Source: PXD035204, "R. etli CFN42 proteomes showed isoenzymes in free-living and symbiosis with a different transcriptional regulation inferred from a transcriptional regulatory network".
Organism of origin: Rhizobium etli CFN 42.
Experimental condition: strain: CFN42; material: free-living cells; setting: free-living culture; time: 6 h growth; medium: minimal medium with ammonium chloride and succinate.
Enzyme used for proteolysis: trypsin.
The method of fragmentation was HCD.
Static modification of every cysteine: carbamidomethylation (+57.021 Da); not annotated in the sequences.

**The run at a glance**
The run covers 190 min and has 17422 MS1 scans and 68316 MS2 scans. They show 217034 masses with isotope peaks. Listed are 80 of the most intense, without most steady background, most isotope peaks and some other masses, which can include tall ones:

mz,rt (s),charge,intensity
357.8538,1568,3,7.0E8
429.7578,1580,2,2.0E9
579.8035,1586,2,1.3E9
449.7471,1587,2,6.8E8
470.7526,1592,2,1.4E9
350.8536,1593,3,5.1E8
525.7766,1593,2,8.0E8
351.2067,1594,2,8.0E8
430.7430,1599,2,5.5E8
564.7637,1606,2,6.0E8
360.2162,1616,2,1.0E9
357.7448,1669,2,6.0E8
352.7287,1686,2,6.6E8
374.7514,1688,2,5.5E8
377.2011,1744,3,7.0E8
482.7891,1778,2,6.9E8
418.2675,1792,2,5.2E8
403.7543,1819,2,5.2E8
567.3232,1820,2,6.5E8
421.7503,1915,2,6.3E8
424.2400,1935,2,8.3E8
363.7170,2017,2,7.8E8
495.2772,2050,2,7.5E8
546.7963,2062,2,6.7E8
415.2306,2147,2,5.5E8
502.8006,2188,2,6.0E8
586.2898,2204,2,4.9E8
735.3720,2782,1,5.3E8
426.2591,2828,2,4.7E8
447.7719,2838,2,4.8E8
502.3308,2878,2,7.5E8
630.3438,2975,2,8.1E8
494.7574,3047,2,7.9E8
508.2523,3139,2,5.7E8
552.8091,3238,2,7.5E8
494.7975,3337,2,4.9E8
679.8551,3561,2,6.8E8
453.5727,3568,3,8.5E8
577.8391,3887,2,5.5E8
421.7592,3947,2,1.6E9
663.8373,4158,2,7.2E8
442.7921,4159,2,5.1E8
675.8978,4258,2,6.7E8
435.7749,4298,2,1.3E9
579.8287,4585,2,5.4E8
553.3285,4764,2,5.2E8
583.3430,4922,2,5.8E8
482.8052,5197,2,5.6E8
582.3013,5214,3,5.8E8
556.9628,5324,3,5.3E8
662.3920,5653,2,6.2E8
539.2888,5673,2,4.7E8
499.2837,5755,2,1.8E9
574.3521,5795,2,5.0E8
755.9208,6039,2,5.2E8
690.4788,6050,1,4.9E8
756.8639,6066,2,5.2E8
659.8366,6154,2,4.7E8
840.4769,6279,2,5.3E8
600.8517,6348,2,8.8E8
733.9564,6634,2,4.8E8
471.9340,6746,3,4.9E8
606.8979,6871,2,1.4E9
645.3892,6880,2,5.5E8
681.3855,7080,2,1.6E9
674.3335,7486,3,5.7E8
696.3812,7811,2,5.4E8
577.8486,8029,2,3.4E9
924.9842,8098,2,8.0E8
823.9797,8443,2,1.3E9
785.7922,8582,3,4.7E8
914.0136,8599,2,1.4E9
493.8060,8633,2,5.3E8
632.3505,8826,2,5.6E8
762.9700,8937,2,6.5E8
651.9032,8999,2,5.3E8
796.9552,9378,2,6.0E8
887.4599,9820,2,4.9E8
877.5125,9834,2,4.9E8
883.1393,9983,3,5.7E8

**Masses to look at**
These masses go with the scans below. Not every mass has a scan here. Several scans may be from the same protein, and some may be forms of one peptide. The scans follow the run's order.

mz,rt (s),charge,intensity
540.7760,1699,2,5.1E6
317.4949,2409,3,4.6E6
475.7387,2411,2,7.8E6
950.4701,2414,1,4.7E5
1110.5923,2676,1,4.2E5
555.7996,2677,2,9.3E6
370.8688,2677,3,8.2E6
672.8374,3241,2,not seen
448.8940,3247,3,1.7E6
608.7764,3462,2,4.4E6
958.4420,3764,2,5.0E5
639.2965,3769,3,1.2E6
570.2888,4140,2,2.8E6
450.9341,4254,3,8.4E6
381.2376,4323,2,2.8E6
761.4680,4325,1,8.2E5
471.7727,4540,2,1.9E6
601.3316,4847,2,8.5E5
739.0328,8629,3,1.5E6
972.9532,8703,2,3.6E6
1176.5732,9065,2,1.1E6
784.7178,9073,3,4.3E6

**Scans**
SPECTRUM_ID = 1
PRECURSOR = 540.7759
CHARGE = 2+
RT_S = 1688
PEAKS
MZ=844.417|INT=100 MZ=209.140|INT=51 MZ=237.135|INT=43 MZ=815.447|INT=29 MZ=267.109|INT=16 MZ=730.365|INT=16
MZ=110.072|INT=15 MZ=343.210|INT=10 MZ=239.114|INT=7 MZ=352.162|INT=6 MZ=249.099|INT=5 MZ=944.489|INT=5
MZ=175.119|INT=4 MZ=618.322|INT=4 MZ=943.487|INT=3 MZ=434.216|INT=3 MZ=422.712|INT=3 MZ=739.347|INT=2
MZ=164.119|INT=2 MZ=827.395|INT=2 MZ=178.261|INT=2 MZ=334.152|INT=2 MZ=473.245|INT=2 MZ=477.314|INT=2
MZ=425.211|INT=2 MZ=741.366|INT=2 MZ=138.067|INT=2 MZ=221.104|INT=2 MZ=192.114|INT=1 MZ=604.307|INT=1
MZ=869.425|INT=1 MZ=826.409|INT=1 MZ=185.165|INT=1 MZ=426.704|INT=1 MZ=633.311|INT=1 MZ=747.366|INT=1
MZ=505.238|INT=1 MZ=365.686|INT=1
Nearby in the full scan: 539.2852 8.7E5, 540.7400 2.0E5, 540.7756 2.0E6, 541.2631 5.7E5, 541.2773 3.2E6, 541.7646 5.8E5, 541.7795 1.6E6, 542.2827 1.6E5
Hits:
1. HVPESQVER | 0.99
Source protein: Dipeptide ABC transporter, substrate-binding protein (dppAch2, Q2K8J2)
Identified fragments: 110.072 [imm(H)], 175.119 [y1], 209.140 [a2], 237.135 [b2], 422.712 [y7++], 618.322 [y5], 747.366 [y6], 826.409 [y7-H2O], 827.395 [y7-NH3], 844.417 [y7], 943.487 [y8]
Probable second peptide in the scan: IVQHVSENR, charge 2, m/z 541.29; its peaks: 505.238 [y4], 604.307 [y5], 741.366 [y6], 869.425 [y7]

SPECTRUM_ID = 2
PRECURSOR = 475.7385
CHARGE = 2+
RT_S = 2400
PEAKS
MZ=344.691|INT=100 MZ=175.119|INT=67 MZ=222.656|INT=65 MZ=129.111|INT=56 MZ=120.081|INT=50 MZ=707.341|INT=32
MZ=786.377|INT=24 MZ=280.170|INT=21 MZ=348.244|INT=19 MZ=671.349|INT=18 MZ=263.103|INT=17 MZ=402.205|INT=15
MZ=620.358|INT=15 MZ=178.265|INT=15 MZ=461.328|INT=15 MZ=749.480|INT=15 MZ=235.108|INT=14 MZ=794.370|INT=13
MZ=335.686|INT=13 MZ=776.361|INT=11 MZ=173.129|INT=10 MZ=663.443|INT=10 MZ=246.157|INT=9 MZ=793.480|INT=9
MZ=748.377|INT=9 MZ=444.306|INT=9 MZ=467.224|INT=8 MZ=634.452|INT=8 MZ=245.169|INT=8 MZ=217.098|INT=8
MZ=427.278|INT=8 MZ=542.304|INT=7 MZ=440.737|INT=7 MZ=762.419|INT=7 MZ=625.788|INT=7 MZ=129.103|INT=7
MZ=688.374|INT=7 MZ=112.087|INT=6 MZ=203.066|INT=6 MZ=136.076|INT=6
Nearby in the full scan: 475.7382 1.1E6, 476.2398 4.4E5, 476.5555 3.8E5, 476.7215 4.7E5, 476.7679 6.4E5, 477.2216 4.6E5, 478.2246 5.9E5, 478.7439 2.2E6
Hits:
1. FDEDLRR | 0.99
Source protein: Glutathione reductase (gor, Q2K7M9)
Identified fragments: 112.087 [imm(R-NH3)], 120.081 [imm(F)], 175.119 [y1], 235.108 [a2], 263.103 [b2], 280.170 [y4++], 335.686 [y5-H2O++], 344.691 [y5++], 402.205 [y6++], 427.278 [y3-NH3], 444.306 [y3], 467.224 [precursor-NH3++], 542.304 [y4-NH3], 671.349 [y5-NH3], 688.374 [y5], 776.361 [b6], 786.377 [y6-NH3]

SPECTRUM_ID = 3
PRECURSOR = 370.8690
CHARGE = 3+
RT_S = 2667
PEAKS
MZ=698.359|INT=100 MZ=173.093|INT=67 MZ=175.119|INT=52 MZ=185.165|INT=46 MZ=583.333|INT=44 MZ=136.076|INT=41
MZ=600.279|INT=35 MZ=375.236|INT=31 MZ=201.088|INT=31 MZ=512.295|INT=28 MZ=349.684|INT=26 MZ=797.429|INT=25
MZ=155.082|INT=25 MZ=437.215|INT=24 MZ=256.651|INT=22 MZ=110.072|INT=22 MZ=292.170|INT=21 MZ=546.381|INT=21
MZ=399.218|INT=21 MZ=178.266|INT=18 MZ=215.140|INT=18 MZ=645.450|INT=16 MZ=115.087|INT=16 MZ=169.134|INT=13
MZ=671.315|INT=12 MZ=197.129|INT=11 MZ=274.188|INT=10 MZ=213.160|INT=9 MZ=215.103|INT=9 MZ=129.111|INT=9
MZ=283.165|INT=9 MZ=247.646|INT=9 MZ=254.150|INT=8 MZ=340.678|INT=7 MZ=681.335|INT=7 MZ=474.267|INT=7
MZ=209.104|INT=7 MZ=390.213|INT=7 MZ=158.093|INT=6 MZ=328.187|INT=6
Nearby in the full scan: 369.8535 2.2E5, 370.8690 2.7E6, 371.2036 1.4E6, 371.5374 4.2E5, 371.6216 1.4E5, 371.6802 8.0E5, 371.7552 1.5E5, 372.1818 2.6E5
Hits:
1. AELVDAHTVR | 0.99
Source protein: Glutathione reductase (gor, Q2K7M9)
Identified fragments: 110.072 [imm(H)], 158.093 [y1-NH3], 173.093 [a2], 175.119 [y1], 185.165 [LV-CO internal], 201.088 [b2], 209.104 [AH internal], 213.160 [LV internal], 215.103 [VD internal], 247.646 [y4-H2O++], 256.651 [y4++], 274.188 [y2], 283.165 [y5-H2O++], 292.170 [y5++], 328.187 [LVD internal], 340.678 [y6-H2O++], 349.684 [y6++], 375.236 [y3], 390.213 [y7-H2O++], 399.218 [y7++], 512.295 [y4], 583.333 [y5], 681.335 [y6-NH3], 698.359 [y6], 797.429 [y7]

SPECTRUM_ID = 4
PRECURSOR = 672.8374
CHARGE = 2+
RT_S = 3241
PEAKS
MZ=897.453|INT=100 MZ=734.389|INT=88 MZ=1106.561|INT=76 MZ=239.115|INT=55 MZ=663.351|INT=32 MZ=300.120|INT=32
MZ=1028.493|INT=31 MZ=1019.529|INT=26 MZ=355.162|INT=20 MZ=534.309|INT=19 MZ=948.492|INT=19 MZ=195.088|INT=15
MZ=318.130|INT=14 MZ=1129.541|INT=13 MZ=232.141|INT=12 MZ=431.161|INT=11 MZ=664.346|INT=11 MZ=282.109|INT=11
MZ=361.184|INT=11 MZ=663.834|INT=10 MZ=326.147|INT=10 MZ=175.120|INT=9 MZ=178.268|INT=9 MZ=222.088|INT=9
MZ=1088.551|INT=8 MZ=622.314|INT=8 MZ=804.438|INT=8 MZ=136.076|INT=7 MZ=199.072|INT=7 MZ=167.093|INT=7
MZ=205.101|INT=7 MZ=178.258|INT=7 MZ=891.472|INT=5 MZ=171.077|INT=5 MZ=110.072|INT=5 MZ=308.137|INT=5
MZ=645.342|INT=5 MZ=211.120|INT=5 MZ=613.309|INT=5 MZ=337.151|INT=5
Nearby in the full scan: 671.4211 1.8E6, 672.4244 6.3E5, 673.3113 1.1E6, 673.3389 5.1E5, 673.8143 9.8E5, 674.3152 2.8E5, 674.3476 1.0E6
Hits:
1. THSAGSGPFTLNR | 0.99
Source protein: Dipeptide ABC transporter, substrate-binding protein (dppAch2, Q2K8J2)
Identified fragments: 110.072 [imm(H)], 175.120 [y1], 211.120 [a2], 239.115 [b2], 308.137 [b3-H2O], 326.147 [b3], 613.309 [y12-H2O++], 622.314 [y12++], 663.834 [precursor-H2O++], 804.438 [y7], 891.472 [y8], 948.492 [y9], 1019.529 [y10], 1088.551 [y11-H2O], 1106.561 [y11]

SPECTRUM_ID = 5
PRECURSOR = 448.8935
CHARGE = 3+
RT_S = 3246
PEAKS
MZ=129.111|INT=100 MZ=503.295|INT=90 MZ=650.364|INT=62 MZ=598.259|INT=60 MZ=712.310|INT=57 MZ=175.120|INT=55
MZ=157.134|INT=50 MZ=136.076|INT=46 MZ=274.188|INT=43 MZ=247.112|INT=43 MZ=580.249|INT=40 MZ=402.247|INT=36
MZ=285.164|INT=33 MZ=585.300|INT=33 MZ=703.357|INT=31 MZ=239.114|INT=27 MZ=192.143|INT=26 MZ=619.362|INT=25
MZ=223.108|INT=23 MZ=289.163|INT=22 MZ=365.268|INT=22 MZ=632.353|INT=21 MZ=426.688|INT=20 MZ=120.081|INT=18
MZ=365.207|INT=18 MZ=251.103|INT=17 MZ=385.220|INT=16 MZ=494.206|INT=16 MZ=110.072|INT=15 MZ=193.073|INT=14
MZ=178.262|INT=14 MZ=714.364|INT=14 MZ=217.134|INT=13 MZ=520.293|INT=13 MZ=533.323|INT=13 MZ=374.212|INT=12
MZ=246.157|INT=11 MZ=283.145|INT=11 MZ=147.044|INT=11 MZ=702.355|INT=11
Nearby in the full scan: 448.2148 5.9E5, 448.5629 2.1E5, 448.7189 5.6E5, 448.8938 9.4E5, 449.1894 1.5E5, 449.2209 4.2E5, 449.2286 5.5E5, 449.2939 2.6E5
Hits:
1. THSAGSGPFTLNR | 0.99
Source protein: Dipeptide ABC transporter, substrate-binding protein (dppAch2, Q2K8J2)
Identified fragments: 110.072 [imm(H)], 120.081 [imm(F)], 175.120 [y1], 239.114 [b2], 289.163 [y2], 365.207 [y6-H2O++], 374.212 [y6++], 385.220 [y3-NH3], 402.247 [y3], 503.295 [y4], 580.249 [b7-H2O], 598.259 [b7], 632.353 [y5-H2O], 650.364 [y5]

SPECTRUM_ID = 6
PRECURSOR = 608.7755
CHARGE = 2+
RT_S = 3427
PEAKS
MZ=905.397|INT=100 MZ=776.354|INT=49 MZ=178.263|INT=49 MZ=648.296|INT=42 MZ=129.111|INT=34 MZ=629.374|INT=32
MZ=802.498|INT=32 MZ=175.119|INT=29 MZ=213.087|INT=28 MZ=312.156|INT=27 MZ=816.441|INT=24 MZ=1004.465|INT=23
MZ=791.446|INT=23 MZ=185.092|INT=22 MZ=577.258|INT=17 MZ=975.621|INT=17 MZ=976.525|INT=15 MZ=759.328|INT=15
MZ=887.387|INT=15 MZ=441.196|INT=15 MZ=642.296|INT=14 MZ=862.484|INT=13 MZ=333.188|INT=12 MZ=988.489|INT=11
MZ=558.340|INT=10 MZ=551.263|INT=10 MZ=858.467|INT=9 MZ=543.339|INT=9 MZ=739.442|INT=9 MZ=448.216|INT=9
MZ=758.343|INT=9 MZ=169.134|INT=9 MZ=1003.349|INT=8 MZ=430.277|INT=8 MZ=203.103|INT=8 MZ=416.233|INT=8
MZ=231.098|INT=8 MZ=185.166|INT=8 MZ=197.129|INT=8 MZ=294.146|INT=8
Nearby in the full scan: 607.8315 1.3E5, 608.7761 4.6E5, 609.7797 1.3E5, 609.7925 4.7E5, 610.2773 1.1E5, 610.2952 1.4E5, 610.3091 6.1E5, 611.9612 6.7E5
Hits:
1. DPVEQAEDSAR | 0.99
Source protein: Hydroxyethylthiazole kinase (thiM, Q2K0X8)
Identified fragments: 169.134 [PV-CO internal], 175.119 [y1], 185.092 [a2], 197.129 [PV internal], 213.087 [b2], 294.146 [b3-H2O], 312.156 [b3], 333.188 [y3], 441.196 [b4], 448.216 [y4], 551.263 [y10++], 577.258 [y5], 648.296 [y6], 758.343 [y7-H2O], 759.328 [y7-NH3], 776.354 [y7], 887.387 [y8-H2O], 905.397 [y8], 1004.465 [y9]

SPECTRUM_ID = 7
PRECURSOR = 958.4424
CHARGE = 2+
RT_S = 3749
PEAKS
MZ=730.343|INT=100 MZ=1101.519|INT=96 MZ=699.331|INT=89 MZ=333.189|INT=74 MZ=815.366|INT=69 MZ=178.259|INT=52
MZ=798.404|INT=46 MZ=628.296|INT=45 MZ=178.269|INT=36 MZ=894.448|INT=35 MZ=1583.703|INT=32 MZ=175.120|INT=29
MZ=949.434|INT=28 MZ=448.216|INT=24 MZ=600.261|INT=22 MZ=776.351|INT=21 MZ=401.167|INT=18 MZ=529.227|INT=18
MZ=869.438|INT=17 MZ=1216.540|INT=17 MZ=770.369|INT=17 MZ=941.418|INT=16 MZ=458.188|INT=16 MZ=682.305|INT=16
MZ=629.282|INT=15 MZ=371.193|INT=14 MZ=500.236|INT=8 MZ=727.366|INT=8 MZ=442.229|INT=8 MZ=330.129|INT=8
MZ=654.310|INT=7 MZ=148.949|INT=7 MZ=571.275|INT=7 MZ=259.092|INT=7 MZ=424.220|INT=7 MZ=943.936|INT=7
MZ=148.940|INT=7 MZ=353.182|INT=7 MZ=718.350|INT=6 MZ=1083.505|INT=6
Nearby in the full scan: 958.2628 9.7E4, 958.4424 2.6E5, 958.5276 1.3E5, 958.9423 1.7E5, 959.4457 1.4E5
Compared with scan 6, the neutral mass is about 699.33 Da heavier. The peaks in common include scan 6's y1, y3, y4 and y7.
Hits:
1. GQGVDSRDPVEQAEDSAR | 0.90
Source protein: Hydroxyethylthiazole kinase (thiM, Q2K0X8)
Identified fragments: 175.120 [y1], 333.189 [y3], 448.216 [y4], 458.188 [EQAE internal], 600.261 [y11-NH3++], 654.310 [PVEQAE internal], 730.343 [y13++], 776.351 [y7], 815.366 [b8], 949.434 [precursor-H2O++], 1083.505 [y10-H2O], 1101.519 [y10], 1216.540 [y11], 1583.703 [b15]

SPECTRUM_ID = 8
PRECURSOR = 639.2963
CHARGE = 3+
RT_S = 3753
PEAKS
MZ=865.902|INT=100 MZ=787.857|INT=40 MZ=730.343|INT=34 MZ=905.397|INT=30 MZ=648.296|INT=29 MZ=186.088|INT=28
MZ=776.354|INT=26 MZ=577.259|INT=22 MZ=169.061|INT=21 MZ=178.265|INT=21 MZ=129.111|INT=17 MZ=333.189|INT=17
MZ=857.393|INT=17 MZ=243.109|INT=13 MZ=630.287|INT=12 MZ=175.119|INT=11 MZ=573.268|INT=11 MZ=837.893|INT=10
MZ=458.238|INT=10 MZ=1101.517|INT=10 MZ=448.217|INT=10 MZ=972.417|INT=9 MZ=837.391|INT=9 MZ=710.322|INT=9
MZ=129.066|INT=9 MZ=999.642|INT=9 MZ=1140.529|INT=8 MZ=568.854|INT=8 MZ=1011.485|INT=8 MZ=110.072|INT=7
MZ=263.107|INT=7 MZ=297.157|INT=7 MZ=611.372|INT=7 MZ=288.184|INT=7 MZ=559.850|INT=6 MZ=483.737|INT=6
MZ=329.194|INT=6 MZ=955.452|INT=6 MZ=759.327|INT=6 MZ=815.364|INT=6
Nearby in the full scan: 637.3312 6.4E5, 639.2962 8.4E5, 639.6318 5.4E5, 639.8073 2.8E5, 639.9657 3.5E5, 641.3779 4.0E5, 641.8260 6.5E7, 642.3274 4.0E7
The same neutral mass as scan 7, in a different charge state and at about the same time. Recurring here: that scan's b8, y1, y3, y4, y7, y10 and y13++.
Hits:
1. GQGVDSRDPVEQAEDSAR | 0.99
Source protein: Hydroxyethylthiazole kinase (thiM, Q2K0X8)
Identified fragments: 169.061 [b2-NH3], 175.119 [y1], 186.088 [b2], 243.109 [b3], 333.189 [y3], 448.217 [y4], 458.238 [VDSR internal], 577.259 [y5], 630.287 [y6-H2O], 648.296 [y6], 730.343 [y13++], 759.327 [y7-NH3], 776.354 [y7], 787.857 [y14++], 815.364 [b8], 837.391 [y15++], 837.893 [y15++ M+1], 857.393 [y16-NH3++], 865.902 [y16++], 905.397 [y8], 1011.485 [b10], 1101.517 [y10], 1140.529 [b11]

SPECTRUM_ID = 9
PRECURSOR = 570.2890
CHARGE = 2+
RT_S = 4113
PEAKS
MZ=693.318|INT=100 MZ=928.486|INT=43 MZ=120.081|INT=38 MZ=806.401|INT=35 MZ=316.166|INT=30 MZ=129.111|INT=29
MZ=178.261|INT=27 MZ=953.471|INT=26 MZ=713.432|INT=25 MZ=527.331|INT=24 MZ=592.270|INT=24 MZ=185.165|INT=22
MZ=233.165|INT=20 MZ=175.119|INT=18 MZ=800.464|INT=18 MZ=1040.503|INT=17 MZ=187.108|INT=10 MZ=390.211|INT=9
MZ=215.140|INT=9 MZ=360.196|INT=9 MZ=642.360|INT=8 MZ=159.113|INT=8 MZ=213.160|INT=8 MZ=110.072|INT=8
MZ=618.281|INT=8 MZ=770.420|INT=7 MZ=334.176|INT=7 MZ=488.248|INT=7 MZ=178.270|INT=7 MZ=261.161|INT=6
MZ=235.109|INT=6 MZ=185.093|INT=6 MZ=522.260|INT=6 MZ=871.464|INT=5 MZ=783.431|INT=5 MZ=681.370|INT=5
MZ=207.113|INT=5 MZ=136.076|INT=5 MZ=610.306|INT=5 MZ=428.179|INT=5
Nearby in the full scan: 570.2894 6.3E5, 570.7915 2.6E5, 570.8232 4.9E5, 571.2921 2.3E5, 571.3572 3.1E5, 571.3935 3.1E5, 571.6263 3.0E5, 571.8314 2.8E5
Hits:
1. VSFITSDNTR | 0.99
Source protein: Probable sugar ABC transporter, substrate-binding protein (RHE_PB00078, Q2K203)
Identified fragments: 120.081 [imm(F)], 159.113 [a2], 175.119 [y1], 187.108 [b2], 207.113 [SF-CO internal], 215.140 [IT internal], 233.165 [FI-CO internal], 235.109 [SF internal], 261.161 [FI internal], 316.166 [b3-H2O], 334.176 [b3], 390.211 [y3], 592.270 [y5], 693.318 [y6], 806.401 [y7], 953.471 [y8], 1040.503 [y9]

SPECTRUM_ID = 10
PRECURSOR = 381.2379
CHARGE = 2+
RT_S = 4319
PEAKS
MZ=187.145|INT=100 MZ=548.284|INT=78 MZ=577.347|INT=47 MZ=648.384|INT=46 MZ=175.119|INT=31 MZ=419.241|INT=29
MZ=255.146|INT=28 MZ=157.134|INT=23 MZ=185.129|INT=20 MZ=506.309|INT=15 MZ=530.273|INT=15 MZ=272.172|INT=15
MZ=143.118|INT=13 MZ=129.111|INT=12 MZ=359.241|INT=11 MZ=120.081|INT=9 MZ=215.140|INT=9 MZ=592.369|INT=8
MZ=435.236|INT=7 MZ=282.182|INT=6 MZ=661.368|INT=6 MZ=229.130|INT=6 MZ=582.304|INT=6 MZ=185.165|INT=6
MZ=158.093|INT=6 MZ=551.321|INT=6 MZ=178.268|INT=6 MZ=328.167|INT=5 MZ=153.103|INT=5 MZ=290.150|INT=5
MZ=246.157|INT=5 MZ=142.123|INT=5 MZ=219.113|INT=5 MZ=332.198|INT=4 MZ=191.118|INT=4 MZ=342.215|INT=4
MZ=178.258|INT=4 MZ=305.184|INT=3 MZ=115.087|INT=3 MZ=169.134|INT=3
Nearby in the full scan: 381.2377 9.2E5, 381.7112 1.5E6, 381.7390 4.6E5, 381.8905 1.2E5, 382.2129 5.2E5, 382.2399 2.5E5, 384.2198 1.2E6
Hits:
1. IAAFIAR | 0.99
Source protein: Probable sugar ABC transporter, substrate-binding protein (RHE_PB00078, Q2K203)
Identified fragments: 120.081 [imm(F)], 157.134 [a2], 158.093 [y1-NH3], 175.119 [y1], 185.129 [b2], 229.130 [y2-NH3], 246.157 [y2], 290.150 [AAF internal], 332.198 [AFI internal], 342.215 [y3-NH3], 359.241 [y3], 506.309 [y4], 577.347 [y5], 648.384 [y6]

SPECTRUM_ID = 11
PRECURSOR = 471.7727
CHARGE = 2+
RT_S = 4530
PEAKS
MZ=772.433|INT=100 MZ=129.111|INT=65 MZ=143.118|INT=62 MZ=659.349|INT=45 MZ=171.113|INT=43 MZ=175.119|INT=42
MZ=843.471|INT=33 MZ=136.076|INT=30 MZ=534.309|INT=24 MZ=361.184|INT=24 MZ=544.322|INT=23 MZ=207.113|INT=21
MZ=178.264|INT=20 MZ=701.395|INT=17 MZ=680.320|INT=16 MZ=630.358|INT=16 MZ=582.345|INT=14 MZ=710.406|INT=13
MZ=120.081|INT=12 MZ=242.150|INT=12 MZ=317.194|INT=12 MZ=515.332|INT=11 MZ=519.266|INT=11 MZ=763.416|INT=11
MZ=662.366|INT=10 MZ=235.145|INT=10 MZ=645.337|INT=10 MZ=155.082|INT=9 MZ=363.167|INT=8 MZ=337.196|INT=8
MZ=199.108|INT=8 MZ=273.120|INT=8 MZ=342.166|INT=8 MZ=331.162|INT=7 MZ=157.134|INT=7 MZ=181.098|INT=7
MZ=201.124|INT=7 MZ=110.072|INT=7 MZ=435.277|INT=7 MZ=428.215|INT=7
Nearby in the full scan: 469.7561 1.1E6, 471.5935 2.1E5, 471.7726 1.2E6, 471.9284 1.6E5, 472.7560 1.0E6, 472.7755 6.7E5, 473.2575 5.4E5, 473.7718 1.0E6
Hits:
1. VALDNLAAR | 0.99
Source protein: Probable pilus assembly protein (RHE_CH00210, Q2KDQ2)
Identified fragments: 143.118 [a2], 171.113 [b2], 175.119 [y1], 317.194 [y3], 544.322 [y5], 659.349 [y6], 772.433 [y7], 843.471 [y8]

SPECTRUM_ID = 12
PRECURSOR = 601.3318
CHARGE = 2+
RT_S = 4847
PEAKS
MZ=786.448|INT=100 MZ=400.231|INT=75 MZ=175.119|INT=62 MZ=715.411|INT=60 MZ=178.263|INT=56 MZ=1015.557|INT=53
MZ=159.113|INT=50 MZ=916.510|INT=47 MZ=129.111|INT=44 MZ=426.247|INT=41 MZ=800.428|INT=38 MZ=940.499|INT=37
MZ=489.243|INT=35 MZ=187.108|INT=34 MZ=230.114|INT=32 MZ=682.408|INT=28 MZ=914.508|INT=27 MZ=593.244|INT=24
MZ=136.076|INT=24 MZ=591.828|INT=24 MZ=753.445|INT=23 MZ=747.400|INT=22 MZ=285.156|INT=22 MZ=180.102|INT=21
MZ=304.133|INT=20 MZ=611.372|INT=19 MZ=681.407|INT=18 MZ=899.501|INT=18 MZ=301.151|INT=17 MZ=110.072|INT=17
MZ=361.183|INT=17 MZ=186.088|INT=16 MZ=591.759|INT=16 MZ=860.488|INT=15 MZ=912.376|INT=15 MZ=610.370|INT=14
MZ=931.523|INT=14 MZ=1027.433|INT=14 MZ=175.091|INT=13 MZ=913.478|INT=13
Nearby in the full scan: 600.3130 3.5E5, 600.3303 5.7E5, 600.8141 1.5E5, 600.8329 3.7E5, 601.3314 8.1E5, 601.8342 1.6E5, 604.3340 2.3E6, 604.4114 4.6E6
Hits:
1. SVTQALIQADR | 0.99
Source protein: Probable pilus assembly protein (RHE_CH00210, Q2KDQ2)
Identified fragments: 159.113 [a2], 175.119 [y1], 187.108 [b2], 301.151 [TQA internal], 361.183 [y3], 489.243 [y4], 715.411 [y6], 786.448 [y7], 914.508 [y8], 1015.557 [y9]
Probable second peptide in the scan: QGVYAAALPPGR, charge 2, m/z 600.33; its peaks: 186.088 [b2], 285.156 [b3], 426.247 [y4], 610.370 [y6], 681.407 [y7]

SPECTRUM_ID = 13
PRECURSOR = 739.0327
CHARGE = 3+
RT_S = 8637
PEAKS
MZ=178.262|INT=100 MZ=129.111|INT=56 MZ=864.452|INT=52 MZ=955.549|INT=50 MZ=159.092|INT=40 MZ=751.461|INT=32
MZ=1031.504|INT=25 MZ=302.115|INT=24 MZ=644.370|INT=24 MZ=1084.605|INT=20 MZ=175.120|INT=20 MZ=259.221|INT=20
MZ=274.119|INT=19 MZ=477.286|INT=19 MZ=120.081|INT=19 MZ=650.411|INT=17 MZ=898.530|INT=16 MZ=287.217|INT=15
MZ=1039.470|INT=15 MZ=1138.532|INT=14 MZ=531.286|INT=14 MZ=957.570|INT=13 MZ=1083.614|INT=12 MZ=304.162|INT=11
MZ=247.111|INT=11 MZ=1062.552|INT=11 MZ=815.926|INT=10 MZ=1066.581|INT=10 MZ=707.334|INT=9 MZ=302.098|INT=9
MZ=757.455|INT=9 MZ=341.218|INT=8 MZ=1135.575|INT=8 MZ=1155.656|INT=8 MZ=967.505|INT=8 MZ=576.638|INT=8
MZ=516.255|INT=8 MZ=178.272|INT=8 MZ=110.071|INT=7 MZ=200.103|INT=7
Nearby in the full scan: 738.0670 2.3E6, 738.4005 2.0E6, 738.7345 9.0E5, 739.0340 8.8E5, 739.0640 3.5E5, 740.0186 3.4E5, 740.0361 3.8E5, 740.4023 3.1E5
Hits: unidentified

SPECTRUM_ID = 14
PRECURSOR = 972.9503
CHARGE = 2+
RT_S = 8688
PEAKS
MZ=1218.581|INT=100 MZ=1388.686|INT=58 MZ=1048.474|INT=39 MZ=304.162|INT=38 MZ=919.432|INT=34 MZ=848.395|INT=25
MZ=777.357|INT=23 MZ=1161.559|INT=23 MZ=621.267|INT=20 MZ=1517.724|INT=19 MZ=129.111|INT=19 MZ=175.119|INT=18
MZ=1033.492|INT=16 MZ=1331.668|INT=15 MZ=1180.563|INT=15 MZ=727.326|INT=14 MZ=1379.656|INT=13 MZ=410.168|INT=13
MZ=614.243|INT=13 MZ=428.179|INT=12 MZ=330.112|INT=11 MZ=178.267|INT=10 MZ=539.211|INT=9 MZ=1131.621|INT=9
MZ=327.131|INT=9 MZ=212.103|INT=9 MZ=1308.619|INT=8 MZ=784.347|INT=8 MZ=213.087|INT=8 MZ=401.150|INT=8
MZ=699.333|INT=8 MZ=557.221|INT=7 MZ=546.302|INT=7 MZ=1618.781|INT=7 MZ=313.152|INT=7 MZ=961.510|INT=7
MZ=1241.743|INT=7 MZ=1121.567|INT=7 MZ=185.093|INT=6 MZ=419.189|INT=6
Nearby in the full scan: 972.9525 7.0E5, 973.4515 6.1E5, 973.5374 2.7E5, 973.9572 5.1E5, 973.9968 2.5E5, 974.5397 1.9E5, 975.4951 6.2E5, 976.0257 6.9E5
Hits:
1. DPNTEGLGLEAAGVAMDER | 0.99
Source protein: Glutathione reductase (gor, Q2K7M9)
Identified fragments: 175.119 [y1], 185.093 [a2], 212.103 [PN internal], 213.087 [b2], 304.162 [y2], 313.152 [PNT internal], 327.131 [b3], 410.168 [b4-H2O], 419.189 [y3], 428.179 [b4], 539.211 [b5-H2O], 557.221 [b5], 614.243 [b6], 621.267 [y5], 699.333 [a7], 727.326 [b7], 777.357 [y7], 784.347 [b8], 848.395 [y8], 919.432 [y9], 1048.474 [y10], 1161.559 [y11], 1218.581 [y12], 1331.668 [y13], 1388.686 [y14], 1517.724 [y15], 1618.781 [y16]

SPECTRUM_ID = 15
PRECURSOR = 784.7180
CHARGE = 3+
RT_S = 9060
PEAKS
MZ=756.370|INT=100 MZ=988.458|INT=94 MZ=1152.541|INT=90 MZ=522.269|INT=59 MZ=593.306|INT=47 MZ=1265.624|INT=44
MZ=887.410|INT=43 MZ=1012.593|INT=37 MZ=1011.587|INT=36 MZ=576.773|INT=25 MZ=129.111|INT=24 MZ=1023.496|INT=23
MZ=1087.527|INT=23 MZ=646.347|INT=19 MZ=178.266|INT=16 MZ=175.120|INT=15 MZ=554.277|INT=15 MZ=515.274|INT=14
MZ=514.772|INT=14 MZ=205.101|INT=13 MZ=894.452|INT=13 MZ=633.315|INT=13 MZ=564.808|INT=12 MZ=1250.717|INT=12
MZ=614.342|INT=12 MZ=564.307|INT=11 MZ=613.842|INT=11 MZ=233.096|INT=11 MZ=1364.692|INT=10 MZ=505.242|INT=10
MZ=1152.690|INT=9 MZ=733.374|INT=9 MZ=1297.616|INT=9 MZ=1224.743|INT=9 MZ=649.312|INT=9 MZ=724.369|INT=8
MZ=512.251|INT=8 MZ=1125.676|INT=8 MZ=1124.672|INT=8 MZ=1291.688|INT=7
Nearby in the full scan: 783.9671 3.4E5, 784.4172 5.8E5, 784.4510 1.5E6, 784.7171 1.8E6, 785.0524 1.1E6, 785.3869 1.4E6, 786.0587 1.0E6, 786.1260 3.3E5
Hits:
1. TMALHPTAAEELVTMYAPSYR | 0.99
Source protein: Glutathione reductase (gor, Q2K7M9)
Identified fragments: 175.120 [y1], 205.101 [a2], 233.096 [b2], 505.242 [y4-NH3], 512.251 [b10++], 522.269 [y4], 554.277 [b5], 576.773 [b11++], 593.306 [y5], 633.315 [b12++], 724.369 [b14-H2O++], 733.374 [b14++], 756.370 [y6], 887.410 [y7], 894.452 [b9], 988.458 [y8], 1023.496 [b10], 1087.527 [y9], 1152.541 [b11], 1265.624 [b12], 1364.692 [b13]

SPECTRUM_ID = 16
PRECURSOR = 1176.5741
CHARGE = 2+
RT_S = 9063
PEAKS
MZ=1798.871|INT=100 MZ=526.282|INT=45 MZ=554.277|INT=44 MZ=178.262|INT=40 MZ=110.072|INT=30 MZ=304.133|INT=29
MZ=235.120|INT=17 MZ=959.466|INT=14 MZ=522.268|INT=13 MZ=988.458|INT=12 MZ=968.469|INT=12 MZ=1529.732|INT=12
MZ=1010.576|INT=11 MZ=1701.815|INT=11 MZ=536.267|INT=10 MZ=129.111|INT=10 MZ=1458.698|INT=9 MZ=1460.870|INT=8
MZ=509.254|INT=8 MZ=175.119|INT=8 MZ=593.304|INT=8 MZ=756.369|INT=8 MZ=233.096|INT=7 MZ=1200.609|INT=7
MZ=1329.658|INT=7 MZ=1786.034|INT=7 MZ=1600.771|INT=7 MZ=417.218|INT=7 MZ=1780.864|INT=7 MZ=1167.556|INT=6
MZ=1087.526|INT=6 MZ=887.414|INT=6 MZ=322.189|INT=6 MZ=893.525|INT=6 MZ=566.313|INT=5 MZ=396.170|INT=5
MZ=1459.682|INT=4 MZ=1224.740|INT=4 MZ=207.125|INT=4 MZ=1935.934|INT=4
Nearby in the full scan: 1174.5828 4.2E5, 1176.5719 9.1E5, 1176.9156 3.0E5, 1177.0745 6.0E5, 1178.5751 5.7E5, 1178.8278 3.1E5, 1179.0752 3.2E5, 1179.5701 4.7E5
The same neutral mass as scan 15, at another charge and at about the same time. Shared peaks include scan 15's b5, y1, y4, y5, y6, y7, y8 and y9.
Hits:
1. TMALHPTAAEELVTMYAPSYR | 0.99
Source protein: Glutathione reductase (gor, Q2K7M9)
Identified fragments: 110.072 [imm(H)], 175.119 [y1], 207.125 [HP-CO internal], 233.096 [b2], 235.120 [HP internal], 304.133 [b3], 322.189 [ALH internal], 417.218 [b4], 522.268 [y4], 526.282 [a5], 536.267 [b5-H2O], 554.277 [b5], 593.304 [y5], 756.369 [y6], 887.414 [y7], 959.466 [y17-H2O++], 968.469 [y17++], 988.458 [y8], 1087.526 [y9], 1200.609 [y10], 1329.658 [y11], 1458.698 [y12], 1529.732 [y13], 1600.771 [y14], 1701.815 [y15], 1780.864 [y16-H2O], 1798.871 [y16], 1935.934 [y17]

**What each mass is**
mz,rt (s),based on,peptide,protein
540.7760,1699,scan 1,HVPESQVER,dppAch2
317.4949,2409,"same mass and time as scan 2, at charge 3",FDEDLRR,gor
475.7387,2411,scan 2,FDEDLRR,gor
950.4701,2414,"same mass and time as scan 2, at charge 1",FDEDLRR,gor
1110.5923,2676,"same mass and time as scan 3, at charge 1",AELVDAHTVR,gor
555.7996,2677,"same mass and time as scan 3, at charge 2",AELVDAHTVR,gor
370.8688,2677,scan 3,AELVDAHTVR,gor
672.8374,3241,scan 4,THSAGSGPFTLNR,dppAch2
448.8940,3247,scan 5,THSAGSGPFTLNR,dppAch2
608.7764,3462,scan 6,DPVEQAEDSAR,thiM
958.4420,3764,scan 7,GQGVDSRDPVEQAEDSAR,thiM
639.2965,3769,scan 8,GQGVDSRDPVEQAEDSAR,thiM
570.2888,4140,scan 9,VSFITSDNTR,"Probable sugar ABC transporter, substrate-binding protein (Q2K203)"
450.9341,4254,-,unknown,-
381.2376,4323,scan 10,IAAFIAR,"Probable sugar ABC transporter, substrate-binding protein (Q2K203)"
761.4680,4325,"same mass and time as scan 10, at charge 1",IAAFIAR,"Probable sugar ABC transporter, substrate-binding protein (Q2K203)"
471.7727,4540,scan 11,VALDNLAAR,Probable pilus assembly protein (Q2KDQ2)
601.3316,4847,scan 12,SVTQALIQADR,Probable pilus assembly protein (Q2KDQ2)
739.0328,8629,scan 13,unknown,-
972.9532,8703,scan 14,DPNTEGLGLEAAGVAMDER,gor
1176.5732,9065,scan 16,TMALHPTAAEELVTMYAPSYR,gor
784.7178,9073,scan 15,TMALHPTAAEELVTMYAPSYR,gor

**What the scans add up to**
- Scans 1, 4 and 5: 2 peptides of Dipeptide ABC transporter, substrate-binding protein (dppAch2, Q2K8J2). These scans cover residues 196-208 and 237-245 of its 531 residues.
- Scans 2, 3, 14, 15 and 16: 4 peptides of Glutathione reductase (gor, Q2K7M9). These scans cover residues 115-124, 209-215, 266-284 and 434-454 of its 461 residues.
- Scans 6, 7 and 8: 2 peptides of Hydroxyethylthiazole kinase (thiM, Q2K0X8). These scans cover residues 128-145 of its 258 residues.
- Scans 9 and 10: 2 peptides of Probable sugar ABC transporter, substrate-binding protein (RHE_PB00078, Q2K203). These scans cover residues 124-133 and 167-173 of its 333 residues.
- Scans 11 and 12: 2 peptides of Probable pilus assembly protein (RHE_CH00210, Q2KDQ2). These scans cover residues 239-247 and 255-265 of its 328 residues.